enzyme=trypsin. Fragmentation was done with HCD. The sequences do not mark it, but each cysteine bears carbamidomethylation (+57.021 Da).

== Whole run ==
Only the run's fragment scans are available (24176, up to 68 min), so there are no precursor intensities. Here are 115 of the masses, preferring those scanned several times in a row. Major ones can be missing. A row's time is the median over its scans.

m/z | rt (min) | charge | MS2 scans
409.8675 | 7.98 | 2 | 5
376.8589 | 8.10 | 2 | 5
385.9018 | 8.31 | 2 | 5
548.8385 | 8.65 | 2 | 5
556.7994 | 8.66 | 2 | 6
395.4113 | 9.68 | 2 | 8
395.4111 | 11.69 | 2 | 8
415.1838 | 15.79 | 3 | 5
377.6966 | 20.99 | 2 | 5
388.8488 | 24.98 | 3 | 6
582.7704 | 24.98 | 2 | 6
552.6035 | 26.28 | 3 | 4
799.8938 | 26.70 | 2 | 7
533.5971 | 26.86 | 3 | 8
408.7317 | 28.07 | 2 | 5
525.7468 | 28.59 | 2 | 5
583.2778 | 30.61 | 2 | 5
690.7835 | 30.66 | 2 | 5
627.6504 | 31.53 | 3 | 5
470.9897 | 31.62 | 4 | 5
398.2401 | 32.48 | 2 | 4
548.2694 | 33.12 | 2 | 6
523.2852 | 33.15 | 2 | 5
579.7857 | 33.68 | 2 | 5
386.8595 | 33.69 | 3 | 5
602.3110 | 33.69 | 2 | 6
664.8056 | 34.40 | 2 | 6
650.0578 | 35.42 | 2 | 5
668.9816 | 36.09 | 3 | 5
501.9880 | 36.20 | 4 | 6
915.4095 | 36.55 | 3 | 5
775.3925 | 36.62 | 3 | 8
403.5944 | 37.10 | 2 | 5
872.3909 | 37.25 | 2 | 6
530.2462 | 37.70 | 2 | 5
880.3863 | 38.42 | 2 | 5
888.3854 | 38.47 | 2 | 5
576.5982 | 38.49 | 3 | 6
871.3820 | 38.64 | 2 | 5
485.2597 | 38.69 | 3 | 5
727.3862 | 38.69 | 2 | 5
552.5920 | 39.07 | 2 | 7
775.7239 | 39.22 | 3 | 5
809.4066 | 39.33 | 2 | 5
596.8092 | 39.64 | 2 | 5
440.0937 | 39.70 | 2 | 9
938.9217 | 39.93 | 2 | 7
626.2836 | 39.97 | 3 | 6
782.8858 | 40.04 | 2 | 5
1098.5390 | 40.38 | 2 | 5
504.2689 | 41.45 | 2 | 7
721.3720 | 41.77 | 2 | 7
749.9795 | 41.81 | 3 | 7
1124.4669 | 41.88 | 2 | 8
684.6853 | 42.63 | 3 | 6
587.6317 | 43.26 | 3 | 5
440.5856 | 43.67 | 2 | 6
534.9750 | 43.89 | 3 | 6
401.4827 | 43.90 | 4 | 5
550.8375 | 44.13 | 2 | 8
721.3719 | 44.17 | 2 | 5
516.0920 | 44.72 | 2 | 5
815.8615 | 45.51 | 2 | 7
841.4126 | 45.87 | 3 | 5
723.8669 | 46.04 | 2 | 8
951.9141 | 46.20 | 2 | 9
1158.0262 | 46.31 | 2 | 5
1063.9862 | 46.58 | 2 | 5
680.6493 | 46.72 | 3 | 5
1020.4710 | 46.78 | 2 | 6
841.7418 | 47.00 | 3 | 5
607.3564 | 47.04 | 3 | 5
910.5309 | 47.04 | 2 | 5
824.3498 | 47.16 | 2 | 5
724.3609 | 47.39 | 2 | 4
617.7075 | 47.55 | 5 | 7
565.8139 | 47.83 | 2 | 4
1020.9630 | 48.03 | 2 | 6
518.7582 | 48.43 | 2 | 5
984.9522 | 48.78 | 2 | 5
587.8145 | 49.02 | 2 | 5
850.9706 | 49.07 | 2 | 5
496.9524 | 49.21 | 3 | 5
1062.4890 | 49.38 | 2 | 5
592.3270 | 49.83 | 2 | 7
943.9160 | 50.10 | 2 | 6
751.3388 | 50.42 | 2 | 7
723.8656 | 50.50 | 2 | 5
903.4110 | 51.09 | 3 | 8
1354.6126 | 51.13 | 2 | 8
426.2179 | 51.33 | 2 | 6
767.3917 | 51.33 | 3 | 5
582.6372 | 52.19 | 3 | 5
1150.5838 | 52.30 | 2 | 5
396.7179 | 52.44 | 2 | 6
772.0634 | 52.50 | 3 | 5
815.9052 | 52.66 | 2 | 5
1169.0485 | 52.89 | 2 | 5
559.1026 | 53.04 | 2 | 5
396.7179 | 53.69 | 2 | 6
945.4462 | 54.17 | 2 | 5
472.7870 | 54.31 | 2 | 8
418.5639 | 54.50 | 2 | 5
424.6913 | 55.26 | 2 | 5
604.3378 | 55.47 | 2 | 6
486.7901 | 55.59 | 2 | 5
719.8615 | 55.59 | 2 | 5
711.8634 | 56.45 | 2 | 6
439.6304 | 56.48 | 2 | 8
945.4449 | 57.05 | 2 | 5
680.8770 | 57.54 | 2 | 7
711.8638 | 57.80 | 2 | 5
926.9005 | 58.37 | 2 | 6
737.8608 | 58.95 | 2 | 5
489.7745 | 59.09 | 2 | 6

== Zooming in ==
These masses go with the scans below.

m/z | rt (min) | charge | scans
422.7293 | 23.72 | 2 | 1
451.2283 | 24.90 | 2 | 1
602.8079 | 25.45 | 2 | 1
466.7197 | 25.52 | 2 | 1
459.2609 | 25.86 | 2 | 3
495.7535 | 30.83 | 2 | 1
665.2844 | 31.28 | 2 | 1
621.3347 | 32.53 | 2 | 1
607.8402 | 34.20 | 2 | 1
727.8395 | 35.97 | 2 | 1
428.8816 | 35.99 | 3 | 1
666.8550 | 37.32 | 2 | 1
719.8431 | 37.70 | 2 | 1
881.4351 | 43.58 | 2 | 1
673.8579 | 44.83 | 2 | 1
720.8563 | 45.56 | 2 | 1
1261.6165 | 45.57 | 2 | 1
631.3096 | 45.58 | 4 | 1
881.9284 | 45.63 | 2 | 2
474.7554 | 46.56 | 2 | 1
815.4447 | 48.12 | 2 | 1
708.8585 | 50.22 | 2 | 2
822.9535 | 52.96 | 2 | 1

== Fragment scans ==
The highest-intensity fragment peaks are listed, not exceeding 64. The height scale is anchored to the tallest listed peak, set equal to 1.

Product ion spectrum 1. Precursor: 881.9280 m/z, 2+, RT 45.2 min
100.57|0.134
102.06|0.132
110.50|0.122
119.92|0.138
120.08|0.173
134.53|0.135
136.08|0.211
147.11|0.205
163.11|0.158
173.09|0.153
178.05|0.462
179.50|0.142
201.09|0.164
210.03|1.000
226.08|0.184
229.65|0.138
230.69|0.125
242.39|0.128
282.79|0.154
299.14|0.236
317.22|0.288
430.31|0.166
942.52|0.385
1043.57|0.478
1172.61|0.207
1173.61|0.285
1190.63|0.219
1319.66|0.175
Peptide call: EAENFETN(+0.98)SNPVIAVK [low, 60%] or EAENFETNSN(+0.98)PVIAVK [very low, 35%]
Same sequence; the site is what is uncertain.
Ions assigned (first sequence):
a1 102.06
imm F 120.08
y1 147.11
a2 173.09
b2 201.09
y3 317.22
y4 430.31
y9 942.52
y10 1043.57
y11 1172.61
y11 isotope 1173.61
y12 1319.66

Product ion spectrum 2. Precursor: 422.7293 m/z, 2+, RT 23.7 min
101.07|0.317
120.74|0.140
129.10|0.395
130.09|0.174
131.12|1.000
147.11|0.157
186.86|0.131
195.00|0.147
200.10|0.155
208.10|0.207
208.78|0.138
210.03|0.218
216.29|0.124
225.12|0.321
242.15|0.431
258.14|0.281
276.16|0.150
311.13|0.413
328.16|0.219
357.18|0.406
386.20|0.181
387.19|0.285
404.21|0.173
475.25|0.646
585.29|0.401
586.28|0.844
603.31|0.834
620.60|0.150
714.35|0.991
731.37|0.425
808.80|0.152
Peptide call: LQQAQEK [high, 99%]
Ions assigned:
imm Q 101.07
y1-H2O 129.10
y1-NH3 130.09
y1 147.11
QA internal 200.10
b2-NH3 225.12
b2 242.15
y2-H2O 258.14
y2 276.16
QQA internal 328.16
y6-H2O 2+ 357.18
y3-H2O 386.20
y3-NH3 387.19
y3 404.21
y4 475.25
y5-NH3 586.28
y5 603.31
y6-NH3 714.35
y6 731.37

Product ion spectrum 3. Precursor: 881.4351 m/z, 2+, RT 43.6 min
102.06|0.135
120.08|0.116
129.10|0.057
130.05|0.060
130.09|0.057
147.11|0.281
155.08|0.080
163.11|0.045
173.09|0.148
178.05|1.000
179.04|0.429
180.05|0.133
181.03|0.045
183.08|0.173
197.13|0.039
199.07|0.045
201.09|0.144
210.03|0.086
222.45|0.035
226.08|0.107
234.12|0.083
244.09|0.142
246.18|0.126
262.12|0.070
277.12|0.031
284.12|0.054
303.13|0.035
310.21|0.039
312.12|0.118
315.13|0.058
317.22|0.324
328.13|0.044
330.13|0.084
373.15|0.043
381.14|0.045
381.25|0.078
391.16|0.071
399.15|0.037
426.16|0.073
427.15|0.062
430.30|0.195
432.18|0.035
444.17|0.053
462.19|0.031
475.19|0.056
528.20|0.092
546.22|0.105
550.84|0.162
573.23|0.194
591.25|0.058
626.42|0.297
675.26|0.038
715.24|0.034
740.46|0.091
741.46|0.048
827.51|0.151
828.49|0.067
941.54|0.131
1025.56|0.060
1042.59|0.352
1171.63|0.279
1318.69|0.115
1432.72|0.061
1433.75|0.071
Peptide call: EAENFETNSNPVIAVK [high, 99%]
Ions assigned:
a1 102.06
imm F 120.08
y1-H2O 129.10
y1-NH3 130.09
y1 147.11
a2 173.09
b2-H2O 183.08
PV internal 197.13
b2 201.09
EN-H2O internal 226.08
NF-CO internal 234.12
EN internal 244.09
y2 246.18
NF internal 262.12
FE internal 277.12
TNS internal 303.13
PVI internal 310.21
b3-H2O 312.12
AEN internal 315.13
y3 317.22
b3 330.13
PVIA internal 381.25
b4-H2O 426.16
b4-NH3 427.15
y4 430.30
b4 444.17
b5-H2O 573.23
b5 591.25
y6 626.42
y7 740.46
y8 827.51
y9 941.54
y10-NH3 1025.56
y10 1042.59
y11 1171.63
y12 1318.69

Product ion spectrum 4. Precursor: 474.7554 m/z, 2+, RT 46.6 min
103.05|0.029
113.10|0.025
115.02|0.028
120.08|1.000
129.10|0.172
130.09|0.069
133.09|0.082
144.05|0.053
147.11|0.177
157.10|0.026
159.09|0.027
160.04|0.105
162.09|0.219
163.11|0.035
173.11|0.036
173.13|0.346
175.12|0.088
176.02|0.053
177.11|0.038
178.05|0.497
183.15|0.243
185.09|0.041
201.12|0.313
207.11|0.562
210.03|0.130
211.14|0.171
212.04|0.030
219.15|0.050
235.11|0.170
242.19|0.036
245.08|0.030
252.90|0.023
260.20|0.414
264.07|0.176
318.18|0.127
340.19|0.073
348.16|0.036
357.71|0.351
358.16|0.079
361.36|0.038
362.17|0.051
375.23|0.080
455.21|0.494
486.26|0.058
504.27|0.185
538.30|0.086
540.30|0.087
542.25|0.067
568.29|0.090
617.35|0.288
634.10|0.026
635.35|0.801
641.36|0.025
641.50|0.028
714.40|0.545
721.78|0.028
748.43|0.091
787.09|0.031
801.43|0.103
Peptide call: FSPLEDLK [high, 99%]
Ions assigned:
imm F 120.08
y1-H2O 129.10
y1-NH3 130.09
y1 147.11
SP-CO internal 157.10
PL-CO internal 183.15
SP internal 185.09
a2 207.11
PL internal 211.14
b2 235.11
y2-H2O 242.19
ED internal 245.08
y2 260.20
PLE internal 340.19
y6 2+ 357.71
LED internal 358.16
y3 375.23
PLED internal 455.21
y4-H2O 486.26
y4 504.27
PLEDL internal 568.29
y5 617.35
y6 714.40
y7 801.43

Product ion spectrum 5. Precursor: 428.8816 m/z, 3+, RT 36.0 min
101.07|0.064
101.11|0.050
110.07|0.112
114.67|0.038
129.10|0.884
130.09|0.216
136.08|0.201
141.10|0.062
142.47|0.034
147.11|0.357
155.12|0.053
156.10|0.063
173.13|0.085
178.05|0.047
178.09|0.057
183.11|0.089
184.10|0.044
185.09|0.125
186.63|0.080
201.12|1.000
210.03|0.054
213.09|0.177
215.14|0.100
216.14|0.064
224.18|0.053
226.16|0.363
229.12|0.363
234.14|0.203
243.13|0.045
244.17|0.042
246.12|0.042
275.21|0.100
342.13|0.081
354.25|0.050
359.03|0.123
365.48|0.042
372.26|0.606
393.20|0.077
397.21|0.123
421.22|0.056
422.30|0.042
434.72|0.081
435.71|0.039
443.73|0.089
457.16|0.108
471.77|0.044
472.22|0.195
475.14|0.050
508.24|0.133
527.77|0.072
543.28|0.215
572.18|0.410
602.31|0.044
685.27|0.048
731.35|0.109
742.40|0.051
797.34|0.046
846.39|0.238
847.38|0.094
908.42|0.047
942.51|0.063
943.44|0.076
Peptide call: DLIPDEDDPKK [high, 99%]
Ions assigned:
imm K 101.11
y1-H2O 129.10
y1-NH3 130.09
y1 147.11
y3 2+ 186.63
a2 201.12
b2 229.12
y2 275.21
PDE internal 342.13
y3-H2O 354.25
y3 372.26
PDED internal 457.16
y8 2+ 472.22
PDEDD internal 572.18
y5 602.31
y6 731.35
y7 846.39
y8 943.44

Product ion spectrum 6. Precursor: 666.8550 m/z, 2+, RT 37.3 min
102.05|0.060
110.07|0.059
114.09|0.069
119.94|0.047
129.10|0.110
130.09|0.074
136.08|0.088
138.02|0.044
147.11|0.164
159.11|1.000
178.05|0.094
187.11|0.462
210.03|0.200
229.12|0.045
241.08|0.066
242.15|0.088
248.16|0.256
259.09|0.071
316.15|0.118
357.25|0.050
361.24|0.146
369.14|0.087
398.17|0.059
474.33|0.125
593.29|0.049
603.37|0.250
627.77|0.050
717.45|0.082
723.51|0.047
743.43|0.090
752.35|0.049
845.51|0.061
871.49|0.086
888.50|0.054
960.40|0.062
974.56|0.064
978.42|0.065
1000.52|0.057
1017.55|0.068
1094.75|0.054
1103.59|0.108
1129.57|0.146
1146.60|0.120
Peptide call: SVEEQR(+0.98)ELLTK [high, 99%]
Ions assigned:
imm E 102.05
y1-H2O 129.10
y1-NH3 130.09
y1 147.11
a2 159.11
b2 187.11
VE internal 229.12
EE-H2O internal 241.08
y2 248.16
EE internal 259.09
b3 316.15
y3 361.24
y4 474.33
y5 603.37
y6-NH3 743.43
y7-NH3 871.49
y7 888.50
y8-NH3 1000.52
y8 1017.55
y9-NH3 1129.57
y9 1146.60

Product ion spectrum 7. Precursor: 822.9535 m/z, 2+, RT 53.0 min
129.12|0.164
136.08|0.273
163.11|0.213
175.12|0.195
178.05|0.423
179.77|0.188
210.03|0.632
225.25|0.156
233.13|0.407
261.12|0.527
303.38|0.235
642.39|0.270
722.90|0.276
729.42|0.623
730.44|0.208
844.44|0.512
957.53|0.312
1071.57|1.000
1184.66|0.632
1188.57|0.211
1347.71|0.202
Peptide call: LSPYLNLDSPSAIVR [high, 99%]
Ions assigned:
imm Y 136.08
y1 175.12
PY-CO internal 233.13
PY internal 261.12
y6 642.39
y13 2+ 722.90
y7 729.42
y8 844.44
y9 957.53
y10 1071.57
y11 1184.66
y12 1347.71

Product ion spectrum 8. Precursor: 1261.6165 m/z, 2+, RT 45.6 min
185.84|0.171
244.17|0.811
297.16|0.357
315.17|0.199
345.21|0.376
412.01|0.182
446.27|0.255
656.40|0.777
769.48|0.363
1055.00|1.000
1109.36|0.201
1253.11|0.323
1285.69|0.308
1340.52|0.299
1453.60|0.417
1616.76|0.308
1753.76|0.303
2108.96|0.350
Peptide call: LNSVPEEHTDDNSSIDLPLTTPK [fairly high, 90%]
Ions assigned:
y2 244.17
b3-H2O 297.16
b3 315.17
y3 345.21
y4 446.27
y6 656.40
y7 769.48
y19 2+ 1055.00
parent-NH3 2+ 1253.11
y12 1285.69
b16 1753.76

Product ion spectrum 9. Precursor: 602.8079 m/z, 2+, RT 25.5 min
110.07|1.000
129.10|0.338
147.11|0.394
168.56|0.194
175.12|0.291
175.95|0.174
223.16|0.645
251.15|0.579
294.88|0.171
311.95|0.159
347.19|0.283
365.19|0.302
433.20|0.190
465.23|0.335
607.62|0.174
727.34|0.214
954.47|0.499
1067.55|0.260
Peptide call: HLNLHNEAEK [high, 99%]
Ions assigned:
imm H 110.07
y1-H2O 129.10
y1 147.11
a2 223.16
b2 251.15
b3 365.19
b8 2+ 465.23
y6 727.34
y8 954.47
y9 1067.55

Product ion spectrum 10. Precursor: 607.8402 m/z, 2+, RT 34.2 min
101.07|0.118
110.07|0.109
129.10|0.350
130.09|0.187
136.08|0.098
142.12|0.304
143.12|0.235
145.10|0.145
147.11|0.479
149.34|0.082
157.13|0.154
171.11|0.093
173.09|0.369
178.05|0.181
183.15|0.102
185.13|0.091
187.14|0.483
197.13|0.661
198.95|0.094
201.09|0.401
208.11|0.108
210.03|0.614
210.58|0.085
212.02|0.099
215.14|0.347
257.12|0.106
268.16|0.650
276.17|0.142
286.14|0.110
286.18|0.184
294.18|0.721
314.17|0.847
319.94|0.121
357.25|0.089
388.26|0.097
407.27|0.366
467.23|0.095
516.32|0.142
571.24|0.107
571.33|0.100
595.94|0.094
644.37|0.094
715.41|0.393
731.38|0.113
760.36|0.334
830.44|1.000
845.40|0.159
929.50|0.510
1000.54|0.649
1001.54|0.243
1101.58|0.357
Peptide call: ITAVDAQQQIK [high, 99%]
Ions assigned:
imm Q 101.07
y1-H2O 129.10
y1-NH3 130.09
AV-CO internal 143.12
TA-CO internal 145.10
y1 147.11
AV internal 171.11
TA internal 173.09
a2 187.14
b2-H2O 197.13
b2 215.14
QQ internal 257.12
b3-H2O 268.16
AVD internal 286.14
b3 286.18
y4 516.32
y5 644.37
y6 715.41
y7 830.44
y8 929.50
y9 1000.54
y10 1101.58

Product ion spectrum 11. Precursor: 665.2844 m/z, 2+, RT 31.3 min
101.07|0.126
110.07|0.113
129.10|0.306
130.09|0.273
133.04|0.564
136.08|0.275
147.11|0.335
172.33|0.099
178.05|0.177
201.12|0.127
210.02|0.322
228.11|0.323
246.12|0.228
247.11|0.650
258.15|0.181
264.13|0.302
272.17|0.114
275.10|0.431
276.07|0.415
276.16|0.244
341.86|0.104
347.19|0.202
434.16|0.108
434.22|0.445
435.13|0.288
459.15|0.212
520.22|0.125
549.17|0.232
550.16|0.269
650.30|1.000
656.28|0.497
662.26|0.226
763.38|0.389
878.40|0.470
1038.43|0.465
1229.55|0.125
Peptide call: QYCDISESAEK [high, 99%]
Ions assigned:
a1 101.07
y1-H2O 129.10
y1-NH3 130.09
imm C(cam) 133.04
imm Y 136.08
y1 147.11
IS internal 201.12
y2-H2O 258.15
a2 264.13
b2-NH3 275.10
CD internal 276.07
y2 276.16
y3 347.19
b3-H2O 434.16
y4 434.22
b3-NH3 435.13
b4-H2O 549.17
b4-NH3 550.16
y6 650.30
parent-H2O 2+ 656.28
b5-H2O 662.26
y7 763.38
y8 878.40
y9 1038.43

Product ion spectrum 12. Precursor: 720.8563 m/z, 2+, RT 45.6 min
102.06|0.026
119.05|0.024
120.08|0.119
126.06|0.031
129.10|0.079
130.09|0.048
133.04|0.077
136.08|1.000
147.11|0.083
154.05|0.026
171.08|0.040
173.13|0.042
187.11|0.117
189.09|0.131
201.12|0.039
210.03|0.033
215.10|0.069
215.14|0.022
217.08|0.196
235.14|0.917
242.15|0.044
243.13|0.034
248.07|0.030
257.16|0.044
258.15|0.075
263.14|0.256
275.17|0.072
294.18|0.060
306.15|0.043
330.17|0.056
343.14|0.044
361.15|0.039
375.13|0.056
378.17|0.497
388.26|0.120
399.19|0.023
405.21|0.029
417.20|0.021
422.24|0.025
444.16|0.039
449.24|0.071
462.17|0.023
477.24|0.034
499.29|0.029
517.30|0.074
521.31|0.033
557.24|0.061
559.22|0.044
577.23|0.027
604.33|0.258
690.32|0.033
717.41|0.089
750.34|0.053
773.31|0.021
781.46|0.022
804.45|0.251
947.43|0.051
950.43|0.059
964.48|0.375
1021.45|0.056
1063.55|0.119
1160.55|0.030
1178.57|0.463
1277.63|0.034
Peptide call: YVDVCSISELQK [high, 99%]
Ions assigned:
imm E 102.06
y1-H2O 129.10
y1-NH3 130.09
imm C(cam) 133.04
imm Y 136.08
y1 147.11
SI-CO internal 173.13
VD-CO internal 187.11
SE-CO internal 189.09
SI internal 201.12
VD internal 215.10
EL-CO internal 215.14
SE internal 217.08
a2 235.14
LQ internal 242.15
EL internal 243.13
CS internal 248.07
y2-H2O 257.16
y2-NH3 258.15
b2 263.14
y2 275.17
ISE internal 330.17
CSI-H2O internal 343.14
CSI internal 361.15
DVC internal 375.13
b3 378.17
y3 388.26
SISE internal 417.20
DVCS internal 462.17
y4-H2O 499.29
y4 517.30
y5 604.33
y6 717.41
y7 804.45
y8 964.48
y9 1063.55
y10 1178.57
y11 1277.63

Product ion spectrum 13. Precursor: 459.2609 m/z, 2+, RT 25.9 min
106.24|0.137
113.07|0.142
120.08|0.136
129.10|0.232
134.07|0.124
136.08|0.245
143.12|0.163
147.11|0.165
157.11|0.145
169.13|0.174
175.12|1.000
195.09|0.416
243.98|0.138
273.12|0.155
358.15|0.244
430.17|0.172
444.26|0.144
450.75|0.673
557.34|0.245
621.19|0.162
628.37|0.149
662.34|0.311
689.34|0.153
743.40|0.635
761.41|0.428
Peptide call: RVTSIADR [fairly high, 95%]
Ions assigned:
y1-H2O 157.11
y1 175.12
y2-NH3 273.12
b4 444.26
parent-NH3 2+ 450.75
b5 557.34
b6 628.37
y6 662.34
b7 743.40
y7 761.41

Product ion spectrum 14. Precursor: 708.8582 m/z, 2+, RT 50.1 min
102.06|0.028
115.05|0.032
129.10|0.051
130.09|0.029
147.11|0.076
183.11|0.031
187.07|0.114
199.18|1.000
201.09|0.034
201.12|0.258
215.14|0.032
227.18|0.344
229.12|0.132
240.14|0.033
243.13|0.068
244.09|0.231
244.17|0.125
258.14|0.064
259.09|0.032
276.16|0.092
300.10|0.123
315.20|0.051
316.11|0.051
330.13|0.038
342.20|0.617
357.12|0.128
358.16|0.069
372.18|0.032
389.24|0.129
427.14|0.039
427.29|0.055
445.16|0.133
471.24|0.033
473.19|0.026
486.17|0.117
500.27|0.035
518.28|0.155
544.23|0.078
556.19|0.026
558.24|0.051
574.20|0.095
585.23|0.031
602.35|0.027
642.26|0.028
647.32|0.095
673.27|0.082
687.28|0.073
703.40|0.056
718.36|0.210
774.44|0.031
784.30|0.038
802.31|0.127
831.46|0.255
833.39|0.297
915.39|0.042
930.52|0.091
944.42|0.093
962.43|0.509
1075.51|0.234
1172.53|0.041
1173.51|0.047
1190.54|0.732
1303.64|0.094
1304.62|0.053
Peptide call: LLDIEDAEEIEK [high, 99%]
Ions assigned:
imm E 102.06
y1-H2O 129.10
y1-NH3 130.09
y1 147.11
DA internal 187.07
a2 199.18
AE internal 201.09
LD-CO internal 201.12
IE-CO internal 215.14
b2 227.18
LD internal 229.12
IE internal 243.13
y2-H2O 258.14
EE internal 259.09
y2 276.16
EDA internal 316.11
AEE internal 330.13
b3 342.20
DIE internal 358.16
EEI internal 372.18
y3 389.24
EDAE internal 445.16
LDIE internal 471.24
DIED internal 473.19
y4-H2O 500.27
y4 518.28
y5 647.32
y6 718.36
y7 833.39
y8-H2O 944.42
y8 962.43
y9 1075.51
y10-H2O 1172.53
y10-NH3 1173.51
y10 1190.54
y11 1303.64

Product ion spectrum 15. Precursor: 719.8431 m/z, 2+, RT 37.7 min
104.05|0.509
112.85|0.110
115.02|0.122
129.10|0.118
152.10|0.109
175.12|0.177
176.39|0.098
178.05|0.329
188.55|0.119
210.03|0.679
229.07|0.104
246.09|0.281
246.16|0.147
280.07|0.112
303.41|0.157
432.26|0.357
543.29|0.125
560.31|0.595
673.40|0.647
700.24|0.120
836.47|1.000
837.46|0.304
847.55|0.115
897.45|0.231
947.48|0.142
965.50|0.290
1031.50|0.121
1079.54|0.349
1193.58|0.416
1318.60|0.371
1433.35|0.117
Peptide call: MNNNEYIQSVAR [high, 99%]
Ions assigned:
imm M 104.05
y1 175.12
b2-NH3 229.07
b2 246.09
y2 246.16
y4 432.26
y5-NH3 543.29
y5 560.31
y6 673.40
y7 836.47
y8-H2O 947.48
y8 965.50
y9 1079.54
y10 1193.58

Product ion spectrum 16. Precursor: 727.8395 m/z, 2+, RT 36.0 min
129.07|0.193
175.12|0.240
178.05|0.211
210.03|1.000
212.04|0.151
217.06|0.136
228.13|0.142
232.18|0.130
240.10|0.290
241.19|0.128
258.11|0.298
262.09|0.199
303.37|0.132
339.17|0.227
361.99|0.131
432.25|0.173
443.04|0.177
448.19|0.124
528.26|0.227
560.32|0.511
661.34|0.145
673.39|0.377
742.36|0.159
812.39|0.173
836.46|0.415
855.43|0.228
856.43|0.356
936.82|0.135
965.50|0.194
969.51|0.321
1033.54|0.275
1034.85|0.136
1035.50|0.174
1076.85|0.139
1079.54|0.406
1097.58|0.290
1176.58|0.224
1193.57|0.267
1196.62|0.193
Against scan 15, this peptide measures about 15.99 Da heavier. The peaks in common include scan 15's y1, y4, y5, y6, y7, y8, y9 and y10. Moved by the same mass: that scan's b2 to 262.09.
Peptide call: M(+15.99)NNNEYIQSVAR [high, 99%]
Ions assigned:
y1 175.12
b2 262.09
y4 432.25
y5 560.32
y6 673.39
y7 836.46
y8 965.50
y9 1079.54
y10 1193.57

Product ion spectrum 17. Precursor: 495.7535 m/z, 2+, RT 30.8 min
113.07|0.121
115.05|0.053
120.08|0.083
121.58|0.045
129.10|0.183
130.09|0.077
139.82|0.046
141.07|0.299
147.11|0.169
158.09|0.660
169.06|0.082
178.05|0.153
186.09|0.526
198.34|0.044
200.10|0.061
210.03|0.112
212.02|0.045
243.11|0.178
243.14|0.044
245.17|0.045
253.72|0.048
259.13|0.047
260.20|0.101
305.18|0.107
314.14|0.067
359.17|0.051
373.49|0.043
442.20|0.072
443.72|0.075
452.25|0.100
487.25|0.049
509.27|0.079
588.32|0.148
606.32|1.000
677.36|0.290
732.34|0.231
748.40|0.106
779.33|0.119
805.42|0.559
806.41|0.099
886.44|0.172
Peptide call: NAGAAPGFGTK [high, 99%]
Ions assigned:
imm F 120.08
y1-H2O 129.10
y1-NH3 130.09
y1 147.11
a2 158.09
b2-NH3 169.06
b2 186.09
AGA internal 200.10
b3 243.11
y3 305.18
b4 314.14
PGFG internal 359.17
y4 452.25
y5 509.27
y6-H2O 588.32
y6 606.32
y7 677.36
y8 748.40
y9 805.42

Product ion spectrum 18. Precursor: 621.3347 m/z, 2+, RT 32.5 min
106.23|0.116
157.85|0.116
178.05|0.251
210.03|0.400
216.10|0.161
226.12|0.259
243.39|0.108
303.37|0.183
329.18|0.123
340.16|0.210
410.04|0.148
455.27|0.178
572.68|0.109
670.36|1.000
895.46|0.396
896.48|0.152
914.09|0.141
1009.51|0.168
Peptide call: RQAVTNPQNTL [fairly high, 85%]
Ions assigned:
TN internal 216.10
PQ internal 226.12
y3-H2O 329.18
NPQ internal 340.16
b4 455.27
b6 670.36
b8 895.46
b9 1009.51

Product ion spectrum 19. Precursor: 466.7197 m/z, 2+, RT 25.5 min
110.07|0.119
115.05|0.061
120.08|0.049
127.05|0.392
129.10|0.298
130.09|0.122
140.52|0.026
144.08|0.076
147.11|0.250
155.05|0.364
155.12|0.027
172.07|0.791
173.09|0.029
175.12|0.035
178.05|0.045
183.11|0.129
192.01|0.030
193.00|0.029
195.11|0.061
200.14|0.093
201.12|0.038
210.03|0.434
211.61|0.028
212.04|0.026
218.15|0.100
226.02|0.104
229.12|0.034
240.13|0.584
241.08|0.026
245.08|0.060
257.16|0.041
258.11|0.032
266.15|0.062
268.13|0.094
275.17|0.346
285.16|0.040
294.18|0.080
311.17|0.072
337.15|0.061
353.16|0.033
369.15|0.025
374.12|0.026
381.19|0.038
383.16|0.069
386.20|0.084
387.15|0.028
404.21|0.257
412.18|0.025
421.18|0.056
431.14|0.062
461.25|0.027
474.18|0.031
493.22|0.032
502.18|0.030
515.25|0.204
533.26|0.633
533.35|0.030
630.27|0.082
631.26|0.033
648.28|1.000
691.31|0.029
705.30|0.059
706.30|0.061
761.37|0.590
Peptide call: GNLDEEGAK [high, 99%]
Ions assigned:
y1-H2O 129.10
y1-NH3 130.09
a2 144.08
y1 147.11
b2-NH3 155.05
b2 172.07
y2-H2O 200.14
y2-NH3 201.12
y2 218.15
LD internal 229.12
DE internal 245.08
a3 257.16
EGA internal 258.11
b3-NH3 268.13
y3 275.17
b3 285.16
DEE internal 374.12
y7 2+ 381.19
b4-NH3 383.16
y4-H2O 386.20
EEGA internal 387.15
y4 404.21
DEEG internal 431.14
y5-H2O 515.25
y5 533.26
y6-H2O 630.27
y6 648.28
y7 761.37

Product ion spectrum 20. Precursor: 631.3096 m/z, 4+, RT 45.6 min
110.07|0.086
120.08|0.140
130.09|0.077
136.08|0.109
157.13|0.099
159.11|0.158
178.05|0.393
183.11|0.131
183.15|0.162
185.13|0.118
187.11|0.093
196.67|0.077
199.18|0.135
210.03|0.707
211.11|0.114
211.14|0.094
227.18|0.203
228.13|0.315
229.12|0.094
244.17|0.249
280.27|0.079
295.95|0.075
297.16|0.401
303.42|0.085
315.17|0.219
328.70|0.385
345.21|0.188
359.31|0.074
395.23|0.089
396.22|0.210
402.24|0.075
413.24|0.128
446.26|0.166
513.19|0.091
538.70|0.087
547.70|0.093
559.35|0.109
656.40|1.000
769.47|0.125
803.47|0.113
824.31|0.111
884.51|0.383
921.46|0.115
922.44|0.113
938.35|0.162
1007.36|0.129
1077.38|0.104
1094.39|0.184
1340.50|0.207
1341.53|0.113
The same neutral mass as scan 8, at another charge and at about the same time. The peaks in common include that scan's b3, y2, y3, y4 and y6.
Peptide call: LNSVPEEHTDDNSSIDLPLTTPK [fairly high, 90%]
Ions assigned:
imm H 110.07
y1-NH3 130.09
SV-CO internal 159.11
LP-CO internal 183.15
SV internal 187.11
b2-NH3 211.11
LP internal 211.14
b2 228.13
ID internal 229.12
y2 244.17
b3-H2O 297.16
b3 315.17
y6 2+ 328.70
y3 345.21
b4-H2O 396.22
PLTT internal 413.24
y4 446.26
y5 559.35
y6 656.40
y8 884.51

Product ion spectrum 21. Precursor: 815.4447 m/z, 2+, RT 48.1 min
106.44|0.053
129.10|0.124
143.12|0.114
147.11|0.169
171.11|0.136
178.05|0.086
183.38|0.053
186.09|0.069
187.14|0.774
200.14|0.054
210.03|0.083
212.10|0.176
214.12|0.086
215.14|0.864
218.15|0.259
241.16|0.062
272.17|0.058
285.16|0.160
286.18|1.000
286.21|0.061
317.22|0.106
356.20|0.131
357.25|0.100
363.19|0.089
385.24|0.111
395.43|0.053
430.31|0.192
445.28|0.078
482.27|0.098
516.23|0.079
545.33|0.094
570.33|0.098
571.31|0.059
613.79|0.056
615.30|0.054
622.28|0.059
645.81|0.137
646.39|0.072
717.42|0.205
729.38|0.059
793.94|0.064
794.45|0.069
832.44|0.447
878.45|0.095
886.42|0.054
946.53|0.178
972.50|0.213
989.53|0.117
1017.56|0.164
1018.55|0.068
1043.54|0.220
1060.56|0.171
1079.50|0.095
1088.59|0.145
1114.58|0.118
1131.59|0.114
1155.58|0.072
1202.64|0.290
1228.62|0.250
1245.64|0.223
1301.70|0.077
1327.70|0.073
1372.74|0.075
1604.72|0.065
Peptide call: TLAVNAAR(+0.98)DATDLVAK [fairly high, 90%]
Ions assigned:
y1-H2O 129.10
AV-CO internal 143.12
y1 147.11
AV internal 171.11
NA internal 186.09
a2 187.14
y2-H2O 200.14
VN internal 214.12
b2 215.14
y2 218.15
AVN internal 285.16
b3 286.18
y3 317.22
AVNA internal 356.20
a4 357.25
b4 385.24
y4 430.31
b5-NH3 482.27
y5 545.33
b6 570.33
y6 646.39
y7 717.42
y8 832.44
y9-NH3 972.50
y9 989.53
y10-NH3 1043.54
y10 1060.56
y11-NH3 1114.58
y11 1131.59
y12-NH3 1228.62
y12 1245.64
y13-NH3 1327.70

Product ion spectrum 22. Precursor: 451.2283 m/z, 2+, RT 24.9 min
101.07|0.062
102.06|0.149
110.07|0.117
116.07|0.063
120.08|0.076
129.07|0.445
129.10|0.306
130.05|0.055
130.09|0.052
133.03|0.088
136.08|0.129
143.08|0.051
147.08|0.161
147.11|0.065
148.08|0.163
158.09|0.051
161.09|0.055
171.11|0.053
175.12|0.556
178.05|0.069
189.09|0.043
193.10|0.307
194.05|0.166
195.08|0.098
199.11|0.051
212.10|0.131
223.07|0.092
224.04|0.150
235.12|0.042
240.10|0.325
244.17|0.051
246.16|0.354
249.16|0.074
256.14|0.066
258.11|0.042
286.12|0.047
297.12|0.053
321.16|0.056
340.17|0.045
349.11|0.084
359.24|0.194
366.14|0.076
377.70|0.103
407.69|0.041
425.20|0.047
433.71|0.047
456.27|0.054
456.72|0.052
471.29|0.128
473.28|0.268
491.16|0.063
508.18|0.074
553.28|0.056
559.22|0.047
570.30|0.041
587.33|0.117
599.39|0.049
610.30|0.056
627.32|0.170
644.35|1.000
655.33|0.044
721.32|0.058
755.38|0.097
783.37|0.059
Peptide call: EQGNNLAR [high, 99%]
Ions assigned:
imm Q 101.07
a1 102.06
y1-NH3 158.09
y1 175.12
b2-H2O 240.10
y2 246.16
b2 258.11
GNN internal 286.12
b3-H2O 297.12
y3 359.24
y4 473.28
y5-NH3 570.30
y5 587.33
y6-NH3 627.32
y6 644.35
y7-NH3 755.38

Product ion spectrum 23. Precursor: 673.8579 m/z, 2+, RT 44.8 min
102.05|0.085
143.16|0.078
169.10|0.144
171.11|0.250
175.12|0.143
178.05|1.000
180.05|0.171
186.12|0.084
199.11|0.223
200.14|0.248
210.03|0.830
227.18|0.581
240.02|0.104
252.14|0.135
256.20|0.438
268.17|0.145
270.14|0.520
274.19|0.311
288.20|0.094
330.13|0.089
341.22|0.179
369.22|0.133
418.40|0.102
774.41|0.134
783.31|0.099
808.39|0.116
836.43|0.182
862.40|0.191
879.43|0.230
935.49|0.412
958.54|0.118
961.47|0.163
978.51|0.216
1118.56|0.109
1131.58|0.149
Peptide call: TPAVVAFR(+0.98)DDVR [medium, 80%]
Ions assigned:
a2 171.11
y1 175.12
b2 199.11
b3-H2O 252.14
PAV internal 268.17
b3 270.14
y2 274.19
a4 341.22
b4 369.22
y6 808.39
y7-NH3 862.40
y7 879.43
y8-NH3 961.47
y8 978.51
y10-NH3 1131.58

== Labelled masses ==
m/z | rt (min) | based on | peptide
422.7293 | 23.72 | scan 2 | LQQAQEK
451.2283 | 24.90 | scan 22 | EQGNNLAR
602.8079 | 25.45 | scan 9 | HLNLHNEAEK
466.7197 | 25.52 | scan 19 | GNLDEEGAK
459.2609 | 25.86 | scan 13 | RVTSIADR
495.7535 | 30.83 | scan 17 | NAGAAPGFGTK
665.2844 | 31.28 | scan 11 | QYCDISESAEK
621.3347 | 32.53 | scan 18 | RQAVTNPQNTL
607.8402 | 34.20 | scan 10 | ITAVDAQQQIK
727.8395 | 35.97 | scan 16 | M(+15.99)NNNEYIQSVAR
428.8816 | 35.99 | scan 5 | DLIPDEDDPKK
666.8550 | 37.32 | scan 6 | SVEEQR(+0.98)ELLTK
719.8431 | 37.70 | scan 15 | MNNNEYIQSVAR
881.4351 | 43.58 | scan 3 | EAENFETNSNPVIAVK
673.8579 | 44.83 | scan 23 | TPAVVAFR(+0.98)DDVR (uncertain)
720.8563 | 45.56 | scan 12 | YVDVCSISELQK
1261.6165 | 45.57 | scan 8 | LNSVPEEHTDDNSSIDLPLTTPK
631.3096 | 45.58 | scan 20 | LNSVPEEHTDDNSSIDLPLTTPK
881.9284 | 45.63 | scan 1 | EAENFETN(+0.98)SNPVIAVK (site uncertain)
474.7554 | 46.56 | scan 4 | FSPLEDLK
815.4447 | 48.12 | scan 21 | TLAVNAAR(+0.98)DATDLVAK
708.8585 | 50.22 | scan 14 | LLDIEDAEEIEK
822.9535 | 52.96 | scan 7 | LSPYLNLDSPSAIVR